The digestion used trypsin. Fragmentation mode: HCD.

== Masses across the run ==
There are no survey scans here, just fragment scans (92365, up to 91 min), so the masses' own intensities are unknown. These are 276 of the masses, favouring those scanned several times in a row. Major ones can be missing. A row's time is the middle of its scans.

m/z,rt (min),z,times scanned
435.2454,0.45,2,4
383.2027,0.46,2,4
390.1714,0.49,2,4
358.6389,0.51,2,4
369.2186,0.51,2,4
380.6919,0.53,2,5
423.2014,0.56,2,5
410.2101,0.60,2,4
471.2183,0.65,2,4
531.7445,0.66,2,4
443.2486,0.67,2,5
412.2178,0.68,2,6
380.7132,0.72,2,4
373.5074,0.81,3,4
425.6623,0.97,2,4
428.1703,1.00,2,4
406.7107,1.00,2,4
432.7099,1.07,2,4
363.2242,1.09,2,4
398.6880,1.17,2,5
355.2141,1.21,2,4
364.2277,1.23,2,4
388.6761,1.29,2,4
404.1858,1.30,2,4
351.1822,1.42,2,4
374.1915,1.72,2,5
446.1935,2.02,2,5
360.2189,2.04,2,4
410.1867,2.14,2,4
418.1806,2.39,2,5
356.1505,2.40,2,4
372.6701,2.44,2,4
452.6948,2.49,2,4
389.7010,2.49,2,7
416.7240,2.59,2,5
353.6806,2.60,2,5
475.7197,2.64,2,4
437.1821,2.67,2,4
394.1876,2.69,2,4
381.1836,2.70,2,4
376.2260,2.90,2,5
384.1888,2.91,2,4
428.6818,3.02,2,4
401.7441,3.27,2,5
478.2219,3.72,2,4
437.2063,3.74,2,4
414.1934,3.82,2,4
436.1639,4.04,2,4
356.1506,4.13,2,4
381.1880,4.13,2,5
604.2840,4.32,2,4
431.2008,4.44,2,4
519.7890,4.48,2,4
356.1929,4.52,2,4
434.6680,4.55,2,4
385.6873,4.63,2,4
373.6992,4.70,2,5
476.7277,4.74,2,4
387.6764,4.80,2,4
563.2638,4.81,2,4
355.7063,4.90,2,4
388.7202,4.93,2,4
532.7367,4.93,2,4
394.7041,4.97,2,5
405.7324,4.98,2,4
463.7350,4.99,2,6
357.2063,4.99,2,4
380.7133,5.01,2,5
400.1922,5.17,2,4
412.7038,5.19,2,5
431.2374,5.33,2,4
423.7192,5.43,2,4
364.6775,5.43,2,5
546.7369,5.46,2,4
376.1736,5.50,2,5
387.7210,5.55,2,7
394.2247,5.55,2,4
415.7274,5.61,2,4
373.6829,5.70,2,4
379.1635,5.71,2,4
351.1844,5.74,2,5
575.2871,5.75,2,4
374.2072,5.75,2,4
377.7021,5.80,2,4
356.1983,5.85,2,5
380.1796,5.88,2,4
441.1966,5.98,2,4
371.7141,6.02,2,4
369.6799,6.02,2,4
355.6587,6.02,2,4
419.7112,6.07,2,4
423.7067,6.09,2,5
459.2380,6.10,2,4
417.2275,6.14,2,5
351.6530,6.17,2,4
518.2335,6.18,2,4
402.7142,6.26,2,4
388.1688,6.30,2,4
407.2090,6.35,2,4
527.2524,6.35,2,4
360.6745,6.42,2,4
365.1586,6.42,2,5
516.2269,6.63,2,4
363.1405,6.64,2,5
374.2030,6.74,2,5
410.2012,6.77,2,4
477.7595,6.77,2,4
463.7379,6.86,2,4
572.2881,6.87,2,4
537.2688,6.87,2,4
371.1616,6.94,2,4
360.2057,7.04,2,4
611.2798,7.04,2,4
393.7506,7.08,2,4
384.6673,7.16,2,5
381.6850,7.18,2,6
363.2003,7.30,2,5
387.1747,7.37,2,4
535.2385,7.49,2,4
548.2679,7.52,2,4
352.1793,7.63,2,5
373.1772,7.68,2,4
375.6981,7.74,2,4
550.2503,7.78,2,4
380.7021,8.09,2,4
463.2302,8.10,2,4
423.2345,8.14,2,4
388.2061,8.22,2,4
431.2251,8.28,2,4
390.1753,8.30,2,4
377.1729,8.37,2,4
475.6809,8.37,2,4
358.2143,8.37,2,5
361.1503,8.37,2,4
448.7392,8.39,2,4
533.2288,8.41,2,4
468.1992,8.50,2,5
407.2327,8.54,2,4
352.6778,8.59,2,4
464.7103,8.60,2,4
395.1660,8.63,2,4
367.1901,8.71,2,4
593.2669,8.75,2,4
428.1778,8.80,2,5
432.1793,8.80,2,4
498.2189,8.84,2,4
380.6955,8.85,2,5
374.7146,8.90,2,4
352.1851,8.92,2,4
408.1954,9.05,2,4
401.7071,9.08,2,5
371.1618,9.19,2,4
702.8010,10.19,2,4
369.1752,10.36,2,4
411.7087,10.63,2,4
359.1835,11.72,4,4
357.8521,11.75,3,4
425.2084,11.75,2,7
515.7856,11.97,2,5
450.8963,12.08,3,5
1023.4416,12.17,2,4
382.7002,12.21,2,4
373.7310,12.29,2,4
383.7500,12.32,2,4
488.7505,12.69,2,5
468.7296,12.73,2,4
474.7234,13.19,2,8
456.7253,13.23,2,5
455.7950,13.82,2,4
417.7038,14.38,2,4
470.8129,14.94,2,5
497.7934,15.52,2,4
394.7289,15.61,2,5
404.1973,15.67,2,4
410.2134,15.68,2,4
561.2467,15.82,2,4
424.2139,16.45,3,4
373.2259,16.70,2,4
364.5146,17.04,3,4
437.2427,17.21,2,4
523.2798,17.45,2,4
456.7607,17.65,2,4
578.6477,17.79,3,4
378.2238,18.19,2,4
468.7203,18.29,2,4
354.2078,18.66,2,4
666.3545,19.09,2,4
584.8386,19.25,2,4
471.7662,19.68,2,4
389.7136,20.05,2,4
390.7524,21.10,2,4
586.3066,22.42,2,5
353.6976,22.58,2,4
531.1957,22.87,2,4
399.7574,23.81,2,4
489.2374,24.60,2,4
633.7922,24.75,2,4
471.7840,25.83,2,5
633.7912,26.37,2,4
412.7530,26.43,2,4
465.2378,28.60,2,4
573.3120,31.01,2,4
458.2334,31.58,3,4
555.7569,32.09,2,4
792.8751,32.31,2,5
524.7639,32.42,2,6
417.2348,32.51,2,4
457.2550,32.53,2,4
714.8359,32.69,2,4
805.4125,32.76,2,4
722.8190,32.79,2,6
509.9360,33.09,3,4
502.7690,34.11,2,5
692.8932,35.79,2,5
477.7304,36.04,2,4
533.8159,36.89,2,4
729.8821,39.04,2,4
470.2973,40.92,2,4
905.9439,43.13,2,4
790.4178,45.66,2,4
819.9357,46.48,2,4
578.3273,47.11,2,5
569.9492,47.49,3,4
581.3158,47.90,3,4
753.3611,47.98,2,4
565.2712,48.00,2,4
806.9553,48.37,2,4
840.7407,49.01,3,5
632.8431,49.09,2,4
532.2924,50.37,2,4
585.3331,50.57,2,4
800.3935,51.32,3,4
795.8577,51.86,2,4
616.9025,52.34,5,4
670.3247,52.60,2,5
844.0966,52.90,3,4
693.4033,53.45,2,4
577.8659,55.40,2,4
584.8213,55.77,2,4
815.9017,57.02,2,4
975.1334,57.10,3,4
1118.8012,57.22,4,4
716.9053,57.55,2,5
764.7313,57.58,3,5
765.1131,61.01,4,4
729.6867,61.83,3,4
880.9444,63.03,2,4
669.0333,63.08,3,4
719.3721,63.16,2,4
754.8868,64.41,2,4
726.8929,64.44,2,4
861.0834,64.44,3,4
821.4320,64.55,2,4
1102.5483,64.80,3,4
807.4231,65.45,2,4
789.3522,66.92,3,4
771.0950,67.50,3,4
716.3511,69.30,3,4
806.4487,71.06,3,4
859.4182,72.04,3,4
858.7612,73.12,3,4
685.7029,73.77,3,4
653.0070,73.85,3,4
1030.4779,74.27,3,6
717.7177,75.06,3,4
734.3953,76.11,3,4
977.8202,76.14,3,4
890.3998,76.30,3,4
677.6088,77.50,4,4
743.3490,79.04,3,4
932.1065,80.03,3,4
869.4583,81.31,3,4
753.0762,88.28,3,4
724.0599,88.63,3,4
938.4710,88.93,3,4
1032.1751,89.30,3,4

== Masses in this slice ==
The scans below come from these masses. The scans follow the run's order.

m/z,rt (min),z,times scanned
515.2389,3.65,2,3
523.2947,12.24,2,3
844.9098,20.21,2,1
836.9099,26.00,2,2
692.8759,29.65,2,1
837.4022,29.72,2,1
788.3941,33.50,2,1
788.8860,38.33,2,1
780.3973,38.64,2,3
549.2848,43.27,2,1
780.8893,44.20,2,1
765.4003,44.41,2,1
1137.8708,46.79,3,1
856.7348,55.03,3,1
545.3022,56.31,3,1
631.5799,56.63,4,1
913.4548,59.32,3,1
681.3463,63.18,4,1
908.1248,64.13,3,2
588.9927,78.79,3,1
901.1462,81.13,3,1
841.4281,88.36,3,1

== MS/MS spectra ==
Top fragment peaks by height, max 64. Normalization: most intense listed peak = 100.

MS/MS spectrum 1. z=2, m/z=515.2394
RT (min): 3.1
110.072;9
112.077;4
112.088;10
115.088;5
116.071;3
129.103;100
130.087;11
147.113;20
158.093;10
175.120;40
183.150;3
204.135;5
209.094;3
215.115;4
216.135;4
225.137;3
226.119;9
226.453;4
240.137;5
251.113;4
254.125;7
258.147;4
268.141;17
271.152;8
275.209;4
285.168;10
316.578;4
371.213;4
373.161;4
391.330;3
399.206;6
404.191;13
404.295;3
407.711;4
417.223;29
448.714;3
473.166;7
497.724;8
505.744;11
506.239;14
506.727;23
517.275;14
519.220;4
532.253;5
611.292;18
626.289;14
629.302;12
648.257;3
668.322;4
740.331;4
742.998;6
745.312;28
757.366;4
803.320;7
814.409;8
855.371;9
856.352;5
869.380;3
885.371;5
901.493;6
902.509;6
Peaks accounted for: {"175.120": "y1", "745.312": "y6", "506.727": "p-NH3 2+", "268.141": "b2-NH3", "626.289": "b5", "506.239": "p-H2O 2+", "404.191": "y3", "112.088": "immonium R-NH3", "285.168": "b2", "158.093": "y1-NH3", "855.371": "b7", "373.161": "y6 2+", "740.331": "b6", "519.220": "y4", "648.257": "y5"}
Likeliest peptide: QRPEDNDR, probability 0.99

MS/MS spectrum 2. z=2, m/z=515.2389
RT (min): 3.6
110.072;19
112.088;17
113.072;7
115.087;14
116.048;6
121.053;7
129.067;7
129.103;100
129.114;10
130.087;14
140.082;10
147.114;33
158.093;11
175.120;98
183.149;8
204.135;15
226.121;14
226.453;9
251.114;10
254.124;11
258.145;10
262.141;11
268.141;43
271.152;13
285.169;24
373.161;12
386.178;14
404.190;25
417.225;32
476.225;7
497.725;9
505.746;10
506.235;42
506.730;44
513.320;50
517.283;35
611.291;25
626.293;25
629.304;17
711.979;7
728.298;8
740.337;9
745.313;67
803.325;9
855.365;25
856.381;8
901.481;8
The same precursor as scan 1. Shared peaks include scan 1's b2, b5, b6, b7, y1, y3, y6 and y6 2+.
Peaks accounted for: {"175.120": "y1", "745.313": "y6", "506.730": "p-NH3 2+", "268.141": "b2-NH3", "506.235": "p-H2O 2+", "626.293": "b5", "855.365": "b7", "404.190": "y3", "285.169": "b2", "112.088": "immonium R-NH3", "386.178": "y3-H2O", "373.161": "y6 2+", "158.093": "y1-NH3", "129.114": "immonium R", "740.337": "b6"}
Likeliest peptide: QRPEDNDR, probability 0.80 or other, probability 0.20

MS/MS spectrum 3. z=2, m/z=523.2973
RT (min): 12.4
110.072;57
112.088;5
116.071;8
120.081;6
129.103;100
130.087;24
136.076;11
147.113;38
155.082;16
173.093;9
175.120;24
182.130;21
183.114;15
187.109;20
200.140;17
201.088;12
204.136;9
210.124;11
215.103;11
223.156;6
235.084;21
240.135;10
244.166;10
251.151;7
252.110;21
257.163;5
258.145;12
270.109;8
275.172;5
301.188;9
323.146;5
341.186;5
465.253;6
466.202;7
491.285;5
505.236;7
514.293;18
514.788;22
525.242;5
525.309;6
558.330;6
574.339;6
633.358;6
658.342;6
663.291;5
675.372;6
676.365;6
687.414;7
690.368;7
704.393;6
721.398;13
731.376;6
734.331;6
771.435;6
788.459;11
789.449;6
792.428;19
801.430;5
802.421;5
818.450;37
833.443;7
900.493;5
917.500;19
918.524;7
Peaks accounted for: {"129.103": "y1-H2O", "147.113": "y1", "130.087": "y1-NH3", "514.788": "p-NH3 2+", "917.500": "y8", "514.293": "p-H2O 2+", "258.145": "b2", "788.459": "y7", "240.135": "b2-H2O", "675.372": "y6", "771.435": "b7", "658.342": "b6", "257.163": "y2-H2O", "275.172": "y2"}
Likeliest peptide: KELAESIQK, probability 0.99

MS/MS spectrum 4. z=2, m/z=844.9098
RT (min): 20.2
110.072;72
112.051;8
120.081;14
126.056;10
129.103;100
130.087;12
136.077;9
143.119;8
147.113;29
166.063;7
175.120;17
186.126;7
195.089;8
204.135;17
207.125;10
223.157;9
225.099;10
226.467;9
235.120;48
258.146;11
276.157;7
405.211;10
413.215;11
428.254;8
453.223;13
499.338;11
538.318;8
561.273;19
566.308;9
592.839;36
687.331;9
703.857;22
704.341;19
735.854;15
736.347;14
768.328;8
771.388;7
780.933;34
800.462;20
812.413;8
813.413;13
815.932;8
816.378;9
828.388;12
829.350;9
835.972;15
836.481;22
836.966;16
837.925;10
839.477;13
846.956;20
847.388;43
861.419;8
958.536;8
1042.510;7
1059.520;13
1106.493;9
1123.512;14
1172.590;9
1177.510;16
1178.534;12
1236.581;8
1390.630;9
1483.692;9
Peaks accounted for: {"129.103": "y1-H2O", "110.072": "immonium H", "147.113": "y1", "703.857": "y13-CH4SO 2+", "204.135": "y2", "735.854": "y13 2+", "120.081": "immonium F", "1123.512": "y10", "453.223": "b4", "130.087": "y1-NH3", "405.211": "y4", "1106.493": "y10-NH3", "566.308": "b5", "1172.590": "y11-CH4SO", "687.331": "y12 2+", "538.318": "a5", "768.328": "y7", "1236.581": "y11", "186.126": "y2-H2O"}
Likeliest peptide: FAPHIQQVSM[Oxidation]ESNGK, probability 0.99

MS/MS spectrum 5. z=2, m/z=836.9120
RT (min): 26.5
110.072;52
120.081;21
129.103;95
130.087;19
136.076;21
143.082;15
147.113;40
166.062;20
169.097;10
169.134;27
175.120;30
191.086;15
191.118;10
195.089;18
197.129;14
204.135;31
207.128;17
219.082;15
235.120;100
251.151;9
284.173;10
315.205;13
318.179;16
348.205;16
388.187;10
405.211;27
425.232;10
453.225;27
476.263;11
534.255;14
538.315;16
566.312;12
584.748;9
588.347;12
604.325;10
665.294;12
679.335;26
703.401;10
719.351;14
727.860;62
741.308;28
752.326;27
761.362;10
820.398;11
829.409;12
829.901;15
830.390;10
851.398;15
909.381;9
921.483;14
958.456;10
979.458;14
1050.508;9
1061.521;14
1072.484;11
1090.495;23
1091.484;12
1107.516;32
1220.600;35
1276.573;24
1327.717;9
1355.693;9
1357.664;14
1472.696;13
Against scan 4, this peptide measures about 16.00 Da lighter. Shared peaks include scan 4's b4, b5, y1, y2 and y4. Moved by the same mass, divided by the ion's charge: that scan's y7 to 752.326, y10 to 1107.516, y11 to 1220.600, y12 2+ to 679.335, y13 2+ to 727.860.
Peaks accounted for: {"235.120": "int PH", "129.103": "y1-H2O", "727.860": "y13 2+", "110.072": "immonium H", "147.113": "y1", "1220.600": "y11", "1107.516": "y10", "204.135": "y2", "752.326": "y7", "405.211": "y4", "453.225": "b4", "679.335": "y12 2+", "1090.495": "y10-NH3", "120.081": "immonium F", "130.087": "y1-NH3", "538.315": "a5", "348.205": "int PHI", "318.179": "y3", "851.398": "y8", "191.086": "int SM-CO", "219.082": "int SM", "719.351": "y13-NH3 2+", "534.255": "y5", "979.458": "y9", "1357.664": "y12", "566.312": "b5", "665.294": "y6", "476.263": "int PHIQ", "425.232": "a4", "169.097": "int AP", "604.325": "int PHIQQ", "191.118": "a2", "388.187": "y4-NH3", "251.151": "int HI"}
Likeliest peptide: FAPHIQQVSMESNGK, probability 0.99

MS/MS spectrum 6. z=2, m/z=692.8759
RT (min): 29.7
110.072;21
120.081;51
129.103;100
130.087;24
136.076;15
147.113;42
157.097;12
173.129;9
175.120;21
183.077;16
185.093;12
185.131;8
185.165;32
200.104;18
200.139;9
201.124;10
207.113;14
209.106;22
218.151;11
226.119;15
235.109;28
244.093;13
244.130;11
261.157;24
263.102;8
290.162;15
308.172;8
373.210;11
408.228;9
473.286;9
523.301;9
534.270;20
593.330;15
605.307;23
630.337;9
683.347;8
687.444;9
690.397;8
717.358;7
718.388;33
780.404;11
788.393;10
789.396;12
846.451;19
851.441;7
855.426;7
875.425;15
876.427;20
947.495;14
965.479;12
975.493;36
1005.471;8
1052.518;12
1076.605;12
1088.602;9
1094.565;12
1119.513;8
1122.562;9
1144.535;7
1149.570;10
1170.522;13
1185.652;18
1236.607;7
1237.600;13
Peaks accounted for: {"129.103": "y1-H2O", "147.113": "y1", "130.087": "y1-NH3", "1185.652": "y12", "200.104": "b2", "183.077": "b2-NH3", "593.330": "y12 2+", "218.151": "y2", "201.124": "y2-NH3", "687.444": "y7", "1088.602": "y11", "200.139": "y2-H2O"}
Likeliest peptide: AQPSDQAGSVILAK, probability 0.90

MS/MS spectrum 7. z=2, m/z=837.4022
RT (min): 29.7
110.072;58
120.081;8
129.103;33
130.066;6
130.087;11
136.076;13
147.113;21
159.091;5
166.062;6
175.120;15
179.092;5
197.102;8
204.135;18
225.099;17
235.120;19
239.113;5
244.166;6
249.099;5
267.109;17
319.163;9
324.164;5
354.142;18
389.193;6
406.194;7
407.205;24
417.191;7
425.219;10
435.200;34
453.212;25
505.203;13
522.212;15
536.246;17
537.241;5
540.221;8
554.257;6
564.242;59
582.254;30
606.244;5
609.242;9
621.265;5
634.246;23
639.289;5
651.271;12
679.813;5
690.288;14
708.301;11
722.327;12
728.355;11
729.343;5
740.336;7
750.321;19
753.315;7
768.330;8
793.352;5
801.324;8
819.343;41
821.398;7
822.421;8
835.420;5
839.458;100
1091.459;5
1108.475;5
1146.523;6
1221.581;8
Against scan 5, the neutral mass is about 0.98 Da heavier. Shared peaks include that scan's y1 and y2. Moved by the same mass: scan 5's y3 to 319.163, y4 to 406.194, y7 to 753.315, y10 to 1108.475, y11 to 1221.581.
Peaks accounted for: {"110.072": "immonium H", "129.103": "y1-H2O", "147.113": "y1", "204.135": "y2", "130.087": "y1-NH3", "728.355": "y13 2+", "319.163": "y3", "1221.581": "y11", "822.421": "b7", "120.081": "immonium F", "406.194": "y4", "753.315": "y7", "1091.459": "y10-NH3", "679.813": "y12 2+", "1108.475": "y10"}
Likeliest peptide: FAPHIQQVSMESN[Deamidated]GK, probability 0.98

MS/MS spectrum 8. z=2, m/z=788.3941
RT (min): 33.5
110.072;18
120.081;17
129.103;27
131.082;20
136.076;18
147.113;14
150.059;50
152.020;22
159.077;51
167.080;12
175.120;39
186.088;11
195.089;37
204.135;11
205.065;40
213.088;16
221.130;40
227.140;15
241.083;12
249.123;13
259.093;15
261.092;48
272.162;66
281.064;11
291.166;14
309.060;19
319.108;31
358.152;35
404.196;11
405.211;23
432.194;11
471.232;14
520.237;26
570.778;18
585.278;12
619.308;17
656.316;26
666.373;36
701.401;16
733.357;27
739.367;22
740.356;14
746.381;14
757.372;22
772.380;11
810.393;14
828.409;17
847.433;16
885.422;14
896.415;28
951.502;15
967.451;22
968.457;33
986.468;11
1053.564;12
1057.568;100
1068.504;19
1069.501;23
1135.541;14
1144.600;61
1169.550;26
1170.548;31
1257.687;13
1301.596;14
Peaks accounted for: {"1057.568": "y10", "272.162": "int LTG", "1144.600": "y11", "205.065": "b2", "175.120": "y1", "319.108": "b3", "847.433": "y8", "746.381": "y7", "1257.687": "y12", "404.196": "a4", "432.194": "b4"}
Likeliest peptide: M[Oxidation]GNISPLTGTNGEIR, probability 0.98

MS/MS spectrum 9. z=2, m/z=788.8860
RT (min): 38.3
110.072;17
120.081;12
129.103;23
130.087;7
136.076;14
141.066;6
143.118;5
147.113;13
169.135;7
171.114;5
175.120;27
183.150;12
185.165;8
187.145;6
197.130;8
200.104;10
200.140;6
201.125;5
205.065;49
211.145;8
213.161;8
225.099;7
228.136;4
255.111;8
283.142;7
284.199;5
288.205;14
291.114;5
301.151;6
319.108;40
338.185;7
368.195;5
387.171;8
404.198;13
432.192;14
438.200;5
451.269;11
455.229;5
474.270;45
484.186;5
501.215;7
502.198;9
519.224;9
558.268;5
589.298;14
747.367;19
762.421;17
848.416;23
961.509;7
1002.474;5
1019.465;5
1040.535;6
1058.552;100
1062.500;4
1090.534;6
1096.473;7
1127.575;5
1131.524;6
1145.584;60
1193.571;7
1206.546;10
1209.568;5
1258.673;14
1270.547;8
Against scan 8, this peptide measures about 0.98 Da heavier. Shared peaks include that scan's b2, b3, b4 and y1. Shifted by that mass: that scan's y7 to 747.367, y8 to 848.416, y10 to 1058.552, y11 to 1145.584, y12 to 1258.673.
Peaks accounted for: {"1058.552": "y10", "1145.584": "y11", "205.065": "b2", "474.270": "y4", "319.108": "b3", "175.120": "y1", "848.416": "y8", "747.367": "y7", "589.298": "y5", "288.205": "y2", "432.192": "b4", "1258.673": "y12", "404.198": "a4", "183.150": "int PL-CO", "502.198": "b5-NH3", "519.224": "b5", "255.111": "b3-CH4SO", "211.145": "int PL", "501.215": "b5-H2O", "141.066": "b2-CH4SO", "1040.535": "y10-H2O", "200.140": "int NI-CO", "1127.575": "y11-H2O", "201.125": "int IS", "368.195": "b4-CH4SO", "291.114": "a3", "455.229": "b5-CH4SO", "228.136": "int NI"}
Likeliest peptide: M[Oxidation]GNISPLTGTN[Deamidated]GEIR, probability 0.85 or M[Oxidation]GNLSPLTGTN[Deamidated]GEIR, probability 0.15
I/L variants: identical fragment masses.

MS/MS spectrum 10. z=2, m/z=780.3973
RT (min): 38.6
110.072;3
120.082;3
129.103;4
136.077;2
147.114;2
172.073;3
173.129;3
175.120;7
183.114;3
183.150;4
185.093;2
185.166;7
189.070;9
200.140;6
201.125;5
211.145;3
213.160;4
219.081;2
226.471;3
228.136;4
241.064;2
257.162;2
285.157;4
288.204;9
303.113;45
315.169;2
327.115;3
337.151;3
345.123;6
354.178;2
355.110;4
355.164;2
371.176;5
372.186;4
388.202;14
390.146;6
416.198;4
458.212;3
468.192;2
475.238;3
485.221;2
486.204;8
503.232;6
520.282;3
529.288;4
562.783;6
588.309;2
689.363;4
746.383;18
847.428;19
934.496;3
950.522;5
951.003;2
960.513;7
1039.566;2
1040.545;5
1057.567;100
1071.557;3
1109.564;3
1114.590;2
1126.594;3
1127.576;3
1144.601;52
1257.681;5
Relative to scan 8, the neutral mass is about 15.99 Da lighter. Shared peaks include scan 8's y1, y7, y8, y10, y11 and y12. Moved by the same mass: scan 8's b2 to 189.070, b3 to 303.113, b4 to 416.198.
Peaks accounted for: {"1057.567": "y10", "1144.601": "y11", "303.113": "b3", "847.428": "y8", "746.383": "y7", "388.202": "a4", "189.070": "b2", "288.204": "y2", "486.204": "b5-NH3", "175.120": "y1", "960.513": "y9", "503.232": "b5", "200.140": "int NI-CO", "1257.681": "y12", "1040.545": "y10-NH3", "201.125": "int IS", "416.198": "b4", "529.288": "y10 2+", "689.363": "y6", "372.186": "int GNIS", "228.136": "int NI", "285.157": "int GNI", "183.150": "int PL-CO", "172.073": "int GN", "1127.576": "y11-NH3", "1126.594": "y11-H2O", "475.238": "a5", "520.282": "y10-H2O 2+", "211.145": "int PL", "173.129": "int IS-CO", "183.114": "int IS-H2O", "315.169": "int NIS", "1039.566": "y10-H2O", "588.309": "y5", "185.093": "int SP", "485.221": "b5-H2O"}
Likeliest peptide: MGNISPLTGTNGEIR, probability 0.98

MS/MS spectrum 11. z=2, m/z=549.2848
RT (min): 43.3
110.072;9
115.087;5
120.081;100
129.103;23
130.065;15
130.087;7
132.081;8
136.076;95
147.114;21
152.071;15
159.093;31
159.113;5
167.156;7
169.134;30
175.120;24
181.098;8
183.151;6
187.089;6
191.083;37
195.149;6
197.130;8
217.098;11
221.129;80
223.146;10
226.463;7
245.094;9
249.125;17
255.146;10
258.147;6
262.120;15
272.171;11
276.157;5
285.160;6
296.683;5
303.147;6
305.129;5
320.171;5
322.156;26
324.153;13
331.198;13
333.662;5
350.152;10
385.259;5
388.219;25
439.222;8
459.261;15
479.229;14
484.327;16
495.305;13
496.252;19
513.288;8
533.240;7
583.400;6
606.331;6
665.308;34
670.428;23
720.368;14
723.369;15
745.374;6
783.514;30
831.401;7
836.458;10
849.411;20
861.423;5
Peaks accounted for: {"120.081": "immonium F", "136.076": "immonium Y", "129.103": "y1-H2O", "147.114": "y1", "262.120": "b2", "723.369": "y6", "836.458": "y7", "245.094": "b2-NH3", "439.222": "y3", "130.087": "y1-NH3", "258.147": "y2-H2O", "276.157": "y2"}
Likeliest peptide: FNLGNLYEK, probability 0.99

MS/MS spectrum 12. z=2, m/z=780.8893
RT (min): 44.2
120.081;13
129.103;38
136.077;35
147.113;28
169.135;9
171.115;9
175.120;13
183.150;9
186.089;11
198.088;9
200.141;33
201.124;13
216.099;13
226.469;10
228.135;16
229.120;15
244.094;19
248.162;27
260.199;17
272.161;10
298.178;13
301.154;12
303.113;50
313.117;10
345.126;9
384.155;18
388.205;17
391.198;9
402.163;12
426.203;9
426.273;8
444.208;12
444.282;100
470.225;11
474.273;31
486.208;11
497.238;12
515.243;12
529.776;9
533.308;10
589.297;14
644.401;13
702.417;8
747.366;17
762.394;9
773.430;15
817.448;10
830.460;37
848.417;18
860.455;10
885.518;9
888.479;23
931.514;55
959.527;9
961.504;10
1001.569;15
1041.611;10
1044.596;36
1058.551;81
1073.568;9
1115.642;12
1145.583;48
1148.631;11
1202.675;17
Against scan 10, the neutral mass is about 0.98 Da heavier. Shared peaks include scan 10's b3 and y1. Shifted by that mass: that scan's y5 to 589.297, y7 to 747.366, y8 to 848.417, y9 to 961.504, y10 to 1058.551.
Peaks accounted for: {"1058.551": "y10", "303.113": "b3", "1145.583": "y11", "474.273": "y4", "848.417": "y8", "747.366": "y7", "589.297": "y5", "298.178": "int ISP", "175.120": "y1", "486.208": "b5-NH3", "272.161": "int LTG", "961.504": "y9", "529.776": "y10 2+"}
Likeliest peptide: MGNISPLTGTN[Deamidated]GEIR, probability 0.85 or MGNLSPLTGTN[Deamidated]GEIR, probability 0.15
I/L variants: identical fragment masses.

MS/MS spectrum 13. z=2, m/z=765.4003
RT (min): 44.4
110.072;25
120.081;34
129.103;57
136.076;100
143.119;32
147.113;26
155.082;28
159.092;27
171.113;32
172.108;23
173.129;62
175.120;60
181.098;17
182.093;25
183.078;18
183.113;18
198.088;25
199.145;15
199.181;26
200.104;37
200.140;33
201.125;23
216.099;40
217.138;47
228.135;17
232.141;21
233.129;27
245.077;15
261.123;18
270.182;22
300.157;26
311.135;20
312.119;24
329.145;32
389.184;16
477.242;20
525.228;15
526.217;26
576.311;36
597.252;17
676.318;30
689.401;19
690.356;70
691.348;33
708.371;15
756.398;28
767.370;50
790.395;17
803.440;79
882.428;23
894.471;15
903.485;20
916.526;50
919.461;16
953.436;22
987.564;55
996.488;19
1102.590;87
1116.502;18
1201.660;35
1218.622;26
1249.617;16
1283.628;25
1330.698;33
Peaks accounted for: {"1102.590": "y11", "803.440": "y8", "690.356": "y7", "175.120": "y1", "987.564": "y10", "916.526": "y9", "200.104": "b2", "576.311": "y6", "1201.660": "y12", "1330.698": "y13", "329.145": "b3", "756.398": "p-H2O 2+", "300.157": "int AEV", "526.217": "b5-NH3", "182.093": "b2-H2O", "312.119": "b3-NH3", "172.108": "a2", "311.135": "b3-H2O", "183.078": "b2-NH3", "597.252": "b6-NH3", "525.228": "b5-H2O"}
Likeliest peptide: QAEVDALINSGGSIR, probability 0.99

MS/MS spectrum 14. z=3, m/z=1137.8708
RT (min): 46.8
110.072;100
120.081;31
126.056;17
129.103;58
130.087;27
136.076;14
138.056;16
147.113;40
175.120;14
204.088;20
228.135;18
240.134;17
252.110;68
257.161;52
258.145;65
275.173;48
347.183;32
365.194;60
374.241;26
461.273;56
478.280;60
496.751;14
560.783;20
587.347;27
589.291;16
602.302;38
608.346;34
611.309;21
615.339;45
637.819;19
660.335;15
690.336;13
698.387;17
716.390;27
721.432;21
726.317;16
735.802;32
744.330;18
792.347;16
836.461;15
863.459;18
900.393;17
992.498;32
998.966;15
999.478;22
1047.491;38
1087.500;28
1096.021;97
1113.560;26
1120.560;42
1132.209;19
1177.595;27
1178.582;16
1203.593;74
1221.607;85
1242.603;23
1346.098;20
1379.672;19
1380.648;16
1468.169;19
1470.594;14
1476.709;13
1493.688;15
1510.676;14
Peaks accounted for: {"110.072": "immonium H", "1096.021": "y18 2+", "1221.607": "b10", "1203.593": "b10-H2O", "252.110": "b2", "258.145": "y2-NH3", "365.194": "b3", "478.280": "b4", "129.103": "y1-H2O", "461.273": "y4", "257.161": "y2-H2O", "275.173": "y2", "615.339": "b5", "1120.560": "b9", "147.113": "y1", "602.302": "b10-H2O 2+", "1047.491": "y17 2+", "608.346": "y5", "992.498": "b8", "347.183": "b3-H2O", "120.081": "immonium F", "1087.500": "y18-NH3 2+", "130.087": "y1-NH3", "716.390": "b6", "587.347": "a5", "374.241": "y3", "1113.560": "y9", "1242.603": "y10", "721.432": "y6", "611.309": "b10 2+", "1346.098": "b22 2+", "560.783": "b9 2+", "1132.209": "p-NH3 3+", "1379.672": "y11", "228.135": "int NL", "863.459": "b7", "836.461": "y7", "998.966": "y16 2+", "1493.688": "y12", "496.751": "b8 2+", "1510.676": "b25-H2O 2+", "136.076": "immonium Y", "690.336": "y11 2+"}
Likeliest peptide: HNLLHTFEQTPPPENYNHENYDIFSVQK, probability 0.99

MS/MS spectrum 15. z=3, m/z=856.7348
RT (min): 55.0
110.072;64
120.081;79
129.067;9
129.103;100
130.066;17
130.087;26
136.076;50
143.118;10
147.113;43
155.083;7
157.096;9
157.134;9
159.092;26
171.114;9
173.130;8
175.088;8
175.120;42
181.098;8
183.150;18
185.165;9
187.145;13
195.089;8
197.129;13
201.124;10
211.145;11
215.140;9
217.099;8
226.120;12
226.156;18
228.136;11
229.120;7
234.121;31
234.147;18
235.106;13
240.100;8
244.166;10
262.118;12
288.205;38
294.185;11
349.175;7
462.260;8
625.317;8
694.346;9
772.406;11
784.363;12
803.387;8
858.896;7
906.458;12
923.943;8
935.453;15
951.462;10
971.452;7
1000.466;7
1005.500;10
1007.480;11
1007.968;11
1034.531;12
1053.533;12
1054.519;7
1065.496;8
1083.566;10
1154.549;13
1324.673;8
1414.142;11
Peaks accounted for: {"129.103": "y1-H2O", "120.081": "immonium F", "110.072": "immonium H", "136.076": "immonium Y", "147.113": "y1", "234.121": "a2", "130.087": "y1-NH3", "234.147": "y2", "935.453": "y7", "262.118": "b2", "1034.531": "y8", "462.260": "y4", "175.088": "y3 2+", "625.317": "y5", "349.175": "y3", "1000.466": "y16 2+"}
Likeliest peptide: NFGSYVTHETNHFVYFYLDSK, probability 0.90

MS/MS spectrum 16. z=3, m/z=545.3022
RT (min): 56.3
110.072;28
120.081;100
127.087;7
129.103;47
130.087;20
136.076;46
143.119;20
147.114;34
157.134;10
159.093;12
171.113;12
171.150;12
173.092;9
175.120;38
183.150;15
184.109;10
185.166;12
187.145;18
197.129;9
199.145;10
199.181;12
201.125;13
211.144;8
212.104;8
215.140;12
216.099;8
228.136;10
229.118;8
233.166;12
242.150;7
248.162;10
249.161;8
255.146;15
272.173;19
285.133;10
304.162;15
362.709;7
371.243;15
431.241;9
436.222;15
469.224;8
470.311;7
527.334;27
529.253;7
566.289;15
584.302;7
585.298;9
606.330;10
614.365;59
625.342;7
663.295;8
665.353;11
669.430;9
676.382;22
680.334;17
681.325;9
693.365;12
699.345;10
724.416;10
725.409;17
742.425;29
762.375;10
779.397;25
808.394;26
Peaks accounted for: {"614.365": "y6", "175.120": "y1", "742.425": "y7", "527.334": "y5", "779.397": "b7", "272.173": "y2", "680.334": "b6", "255.146": "y2-NH3", "371.243": "y3", "566.289": "int PPIEE", "665.353": "int PPIEEV", "184.109": "a2", "724.416": "y7-H2O", "762.375": "b7-NH3", "212.104": "b2", "362.709": "y7-H2O 2+", "470.311": "y4"}
Likeliest peptide: NPPIEEVIQSGVVPR, probability 0.99

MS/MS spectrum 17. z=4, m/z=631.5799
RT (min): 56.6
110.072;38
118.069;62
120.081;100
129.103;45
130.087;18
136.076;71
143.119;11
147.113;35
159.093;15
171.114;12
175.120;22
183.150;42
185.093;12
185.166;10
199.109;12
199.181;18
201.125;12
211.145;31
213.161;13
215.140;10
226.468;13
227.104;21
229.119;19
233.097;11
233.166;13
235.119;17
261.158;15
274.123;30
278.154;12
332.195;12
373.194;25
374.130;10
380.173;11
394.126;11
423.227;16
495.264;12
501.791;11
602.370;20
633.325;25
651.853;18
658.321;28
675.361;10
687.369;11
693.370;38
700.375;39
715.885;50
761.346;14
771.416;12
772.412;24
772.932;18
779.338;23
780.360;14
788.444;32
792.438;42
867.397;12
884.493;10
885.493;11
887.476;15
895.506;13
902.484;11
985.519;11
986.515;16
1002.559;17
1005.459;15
Peaks accounted for: {"120.081": "immonium F", "136.076": "immonium Y", "715.885": "y16 2+", "129.103": "y1-H2O", "110.072": "immonium H", "693.370": "b22 3+", "147.113": "y1", "772.412": "y17 2+", "130.087": "y1-NH3", "651.853": "y14 2+", "895.506": "y9", "867.397": "b8", "394.126": "int DYD", "687.369": "y15 2+"}
Likeliest peptide: GGFDYDLVIIGAGVGGHGAALHAVEK, probability 0.90

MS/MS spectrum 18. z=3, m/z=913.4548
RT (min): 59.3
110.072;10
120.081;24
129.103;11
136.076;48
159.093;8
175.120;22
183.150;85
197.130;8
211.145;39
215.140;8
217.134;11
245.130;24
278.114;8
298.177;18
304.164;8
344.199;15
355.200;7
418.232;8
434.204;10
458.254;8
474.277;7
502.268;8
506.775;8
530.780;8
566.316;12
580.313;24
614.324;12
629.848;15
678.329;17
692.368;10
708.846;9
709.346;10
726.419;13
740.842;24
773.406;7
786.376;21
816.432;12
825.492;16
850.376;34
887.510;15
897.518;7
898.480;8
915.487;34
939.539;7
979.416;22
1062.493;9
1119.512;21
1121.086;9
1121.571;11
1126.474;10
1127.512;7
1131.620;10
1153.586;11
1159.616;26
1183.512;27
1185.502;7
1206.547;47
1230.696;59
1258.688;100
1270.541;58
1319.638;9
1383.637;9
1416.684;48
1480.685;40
Peaks accounted for: {"1258.688": "b11", "183.150": "int PI-CO", "1230.696": "a11", "1270.541": "y11", "1416.684": "y13-CH4SO", "136.076": "immonium Y", "1206.547": "y11-CH4SO", "1480.685": "y13", "211.145": "int PI", "915.487": "b8", "850.376": "y7", "1183.512": "y10", "1159.616": "b10", "245.130": "int PF", "120.081": "immonium F", "580.313": "b10 2+", "740.842": "y13 2+", "979.416": "y8", "175.120": "y1", "786.376": "y7-CH4SO", "1119.512": "y10-CH4SO", "298.177": "int PIS", "678.329": "y5", "629.848": "b11 2+", "344.199": "int VPF", "726.419": "int PDK[Trimethyl]VPF", "614.324": "y5-CH4SO", "816.432": "b7", "129.103": "a2", "217.134": "int PF-CO", "1126.474": "y9", "434.204": "b4", "1131.620": "a10", "709.346": "y13-CH4SO 2+ 13C", "708.846": "y13-CH4SO 2+", "1062.493": "y9-CH4SO", "1383.637": "y12", "278.114": "int YN", "458.254": "b8 2+", "502.268": "int PISGF", "506.775": "b9 2+", "197.130": "int VP", "304.164": "y2", "898.480": "b8-NH3", "355.200": "int PISG"}
Likeliest peptide: VGYNPDK[Trimethyl]VPFVPISGFEGDNM[Oxidation]IER, probability 0.85 or other, probability 0.15

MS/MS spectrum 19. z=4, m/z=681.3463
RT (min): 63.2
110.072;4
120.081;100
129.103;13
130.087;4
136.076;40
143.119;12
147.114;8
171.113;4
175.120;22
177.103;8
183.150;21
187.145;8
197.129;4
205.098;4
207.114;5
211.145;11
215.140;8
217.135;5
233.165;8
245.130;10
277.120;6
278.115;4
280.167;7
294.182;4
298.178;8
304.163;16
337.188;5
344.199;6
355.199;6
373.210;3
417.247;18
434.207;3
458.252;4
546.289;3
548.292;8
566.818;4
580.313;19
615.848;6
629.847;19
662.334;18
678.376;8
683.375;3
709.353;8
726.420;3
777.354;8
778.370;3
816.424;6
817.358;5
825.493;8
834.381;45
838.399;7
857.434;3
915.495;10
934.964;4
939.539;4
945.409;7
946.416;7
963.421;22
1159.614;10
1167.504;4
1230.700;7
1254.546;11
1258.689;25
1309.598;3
Compared with scan 18, the neutral mass is about 15.99 Da lighter. The peaks in common include scan 18's b8, b8 2+, b10, b10 2+, b11, b11 2+, y1 and y2. Shifted by that mass: that scan's y5 to 662.334, y7 to 834.381, y8 to 963.421, y10 to 1167.504, y11 to 1254.546.
Peaks accounted for: {"120.081": "immonium F", "834.381": "y7", "136.076": "immonium Y", "1258.689": "b11", "175.120": "y1", "963.421": "y8", "183.150": "int PI-CO", "580.313": "b10 2+", "629.847": "b11 2+", "662.334": "y5", "417.247": "y3", "304.163": "y2", "129.103": "a2", "211.145": "int PI", "1254.546": "y11", "1159.614": "b10", "245.130": "int PF", "915.495": "b8", "777.354": "y6", "548.292": "y4", "177.103": "int GF-CO", "298.178": "int PIS", "678.376": "b12 2+", "280.167": "int PIS-H2O", "946.416": "y8-H2O 13C", "945.409": "y8-H2O", "1230.700": "a11", "344.199": "int VPF", "816.424": "b7", "355.199": "int PISG", "277.120": "int FE", "217.135": "int PF-CO", "817.358": "y7-NH3", "1167.504": "y10", "197.129": "int VP", "205.098": "int GF", "458.252": "b8 2+", "278.115": "int YN", "434.207": "b4", "726.420": "int PDK[Trimethyl]VPF"}
Likeliest peptide: VGYNPDK[Trimethyl]VPFVPISGFEGDNMIER, probability 0.85 or other, probability 0.15

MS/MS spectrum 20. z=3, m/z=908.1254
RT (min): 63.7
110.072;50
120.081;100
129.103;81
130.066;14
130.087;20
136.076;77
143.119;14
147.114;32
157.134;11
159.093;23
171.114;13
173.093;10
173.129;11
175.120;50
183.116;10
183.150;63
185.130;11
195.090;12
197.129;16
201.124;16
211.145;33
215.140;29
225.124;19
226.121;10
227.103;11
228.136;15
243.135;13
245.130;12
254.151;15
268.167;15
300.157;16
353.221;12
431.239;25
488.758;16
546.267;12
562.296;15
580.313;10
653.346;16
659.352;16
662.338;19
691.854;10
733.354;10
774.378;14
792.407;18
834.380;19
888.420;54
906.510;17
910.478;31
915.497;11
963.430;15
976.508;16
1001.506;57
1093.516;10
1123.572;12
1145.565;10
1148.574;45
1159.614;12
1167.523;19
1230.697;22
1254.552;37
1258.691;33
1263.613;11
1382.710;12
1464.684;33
Peaks accounted for: {"120.081": "immonium F", "129.103": "a2", "136.076": "immonium Y", "175.120": "y1", "1254.552": "y11", "1258.691": "b11", "1464.684": "y13", "1230.697": "a11", "1167.523": "y10", "834.380": "y7", "662.338": "y5", "963.430": "y8", "1159.614": "b10", "915.497": "b8", "580.313": "b10 2+"}
Likeliest peptide: VGYNPDK[Trimethyl]VPFVPISGFEGDNMIER, probability 0.35 or other, probability 0.65

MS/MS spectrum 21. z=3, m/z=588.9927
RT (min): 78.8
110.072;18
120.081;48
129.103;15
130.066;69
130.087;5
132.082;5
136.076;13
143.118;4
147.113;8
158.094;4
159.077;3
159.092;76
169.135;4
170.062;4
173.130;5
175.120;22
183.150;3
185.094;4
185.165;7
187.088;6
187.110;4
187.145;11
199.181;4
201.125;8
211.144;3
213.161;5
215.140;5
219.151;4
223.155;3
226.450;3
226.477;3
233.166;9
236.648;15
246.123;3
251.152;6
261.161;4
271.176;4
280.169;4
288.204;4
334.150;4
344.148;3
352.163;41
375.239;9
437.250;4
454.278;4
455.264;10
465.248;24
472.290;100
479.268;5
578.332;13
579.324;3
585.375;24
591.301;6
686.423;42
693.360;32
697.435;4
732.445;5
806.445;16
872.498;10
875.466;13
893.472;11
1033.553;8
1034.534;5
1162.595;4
Peaks accounted for: {"472.290": "y4", "159.092": "immonium W", "686.423": "y6", "352.163": "b3", "693.360": "b6", "465.248": "b4", "585.375": "y5", "175.120": "y1", "110.072": "immonium H", "806.445": "b7", "236.648": "y4 2+", "578.332": "b5", "875.466": "b8-H2O", "187.145": "int TL-CO", "893.472": "b8", "872.498": "y7", "455.264": "y4-NH3", "375.239": "y3", "201.125": "int LS", "251.152": "int HI", "173.130": "int LS-CO", "215.140": "int TL", "1162.595": "b10-H2O", "158.094": "y1-NH3", "437.250": "a4", "288.204": "y2", "454.278": "y4-H2O", "187.110": "a2", "271.176": "y2-NH3", "334.150": "b3-H2O", "185.094": "int PS", "211.144": "int LP", "223.155": "int HI-CO", "183.150": "int LP-CO"}
Likeliest peptide: DVHILDLSWTLPSLR, probability 0.99

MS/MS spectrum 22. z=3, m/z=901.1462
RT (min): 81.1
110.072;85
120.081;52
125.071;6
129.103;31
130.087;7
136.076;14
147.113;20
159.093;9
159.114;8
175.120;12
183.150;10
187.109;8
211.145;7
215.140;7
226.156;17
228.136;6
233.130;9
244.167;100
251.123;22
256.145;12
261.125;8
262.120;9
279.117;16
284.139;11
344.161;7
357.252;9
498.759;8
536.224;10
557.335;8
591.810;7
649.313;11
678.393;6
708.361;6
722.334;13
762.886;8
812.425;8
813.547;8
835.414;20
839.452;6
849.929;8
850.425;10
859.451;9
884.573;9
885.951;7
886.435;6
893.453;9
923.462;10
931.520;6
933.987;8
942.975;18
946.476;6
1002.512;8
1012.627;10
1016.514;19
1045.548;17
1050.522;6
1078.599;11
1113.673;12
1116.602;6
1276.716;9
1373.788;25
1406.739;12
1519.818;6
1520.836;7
Peaks accounted for: {"244.167": "y2", "110.072": "immonium H", "120.081": "immonium F", "129.103": "y1-H2O", "147.113": "y1", "835.414": "b7", "1016.514": "b18 2+", "942.975": "b17 2+", "226.156": "y2-H2O", "1045.548": "b9", "722.334": "b6", "1406.739": "y13", "256.145": "int PW-CO", "649.313": "int PWHDI", "284.139": "int PW", "1078.599": "y9", "183.150": "int IP-CO", "159.093": "immonium W", "262.120": "int FN", "357.252": "y3", "159.114": "a2", "812.425": "b15 2+", "557.335": "y5", "187.109": "b2", "762.886": "b14 2+", "591.810": "b10 2+", "211.145": "int IP", "130.087": "y1-NH3", "885.951": "b16 2+", "1519.818": "y14", "1116.602": "y20 2+"}
Likeliest peptide: VSPWHDIPLHLGDGVFNFIAEIPK, probability 0.99

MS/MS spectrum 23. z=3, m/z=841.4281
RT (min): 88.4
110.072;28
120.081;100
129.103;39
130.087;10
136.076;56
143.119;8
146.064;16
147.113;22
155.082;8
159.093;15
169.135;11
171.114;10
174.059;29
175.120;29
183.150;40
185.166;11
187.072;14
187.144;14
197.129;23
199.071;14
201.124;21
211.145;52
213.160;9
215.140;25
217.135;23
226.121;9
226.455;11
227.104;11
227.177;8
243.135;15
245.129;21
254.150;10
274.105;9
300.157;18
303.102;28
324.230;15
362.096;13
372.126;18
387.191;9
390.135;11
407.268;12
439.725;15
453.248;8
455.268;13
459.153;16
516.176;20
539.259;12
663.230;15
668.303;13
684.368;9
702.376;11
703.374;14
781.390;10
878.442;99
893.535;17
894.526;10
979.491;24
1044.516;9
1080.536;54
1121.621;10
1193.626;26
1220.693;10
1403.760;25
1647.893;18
Peaks accounted for: {"120.081": "immonium F", "878.442": "y7", "136.076": "immonium Y", "1080.536": "y9", "211.145": "int PL", "183.150": "int PL-CO", "175.120": "y1", "174.059": "b1", "303.102": "b2", "1193.626": "y10", "1403.760": "y12", "215.140": "int LT", "979.491": "y8", "217.135": "int PF-CO", "197.129": "int VP", "245.129": "int PF", "516.176": "b5-H2O", "372.126": "b3-H2O", "1647.893": "y14", "300.157": "int GEL", "146.064": "a1", "459.153": "b4-H2O", "243.135": "int EL", "439.725": "y7 2+", "663.230": "b6", "324.230": "int PLL", "187.144": "int LT-CO", "187.072": "int GE", "455.268": "int PFPL", "668.303": "y5", "539.259": "y4", "390.135": "b3", "185.166": "int LV-CO", "169.135": "int VP-CO", "781.390": "y6", "213.160": "int LV", "387.191": "int SGEL", "274.105": "int SGE", "227.177": "int LL"}
Likeliest peptide: [Acetyl]-MESSGELVPFPLLTTPIESNYR, probability 0.90

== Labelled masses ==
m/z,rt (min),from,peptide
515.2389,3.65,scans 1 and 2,QRPEDNDR
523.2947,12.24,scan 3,KELAESIQK
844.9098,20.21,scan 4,FAPHIQQVSM[Oxidation]ESNGK
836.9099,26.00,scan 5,FAPHIQQVSMESNGK
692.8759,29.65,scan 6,AQPSDQAGSVILAK
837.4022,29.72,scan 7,FAPHIQQVSMESN[Deamidated]GK
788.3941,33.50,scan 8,M[Oxidation]GNISPLTGTNGEIR
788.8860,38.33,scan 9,M[Oxidation]GNISPLTGTN[Deamidated]GEIR
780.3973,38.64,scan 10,MGNISPLTGTNGEIR
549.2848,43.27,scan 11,FNLGNLYEK
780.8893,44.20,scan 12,MGNISPLTGTN[Deamidated]GEIR
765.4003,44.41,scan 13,QAEVDALINSGGSIR
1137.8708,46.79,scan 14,HNLLHTFEQTPPPENYNHENYDIFSVQK
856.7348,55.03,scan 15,NFGSYVTHETNHFVYFYLDSK
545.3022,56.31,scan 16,NPPIEEVIQSGVVPR
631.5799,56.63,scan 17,GGFDYDLVIIGAGVGGHGAALHAVEK
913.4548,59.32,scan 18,VGYNPDK[Trimethyl]VPFVPISGFEGDNM[Oxidation]IER
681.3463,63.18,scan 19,VGYNPDK[Trimethyl]VPFVPISGFEGDNMIER
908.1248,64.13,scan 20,VGYNPDK[Trimethyl]VPFVPISGFEGDNMIER (only a guess)
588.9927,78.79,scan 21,DVHILDLSWTLPSLR
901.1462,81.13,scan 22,VSPWHDIPLHLGDGVFNFIAEIPK
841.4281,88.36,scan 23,[Acetyl]-MESSGELVPFPLLTTPIESNYR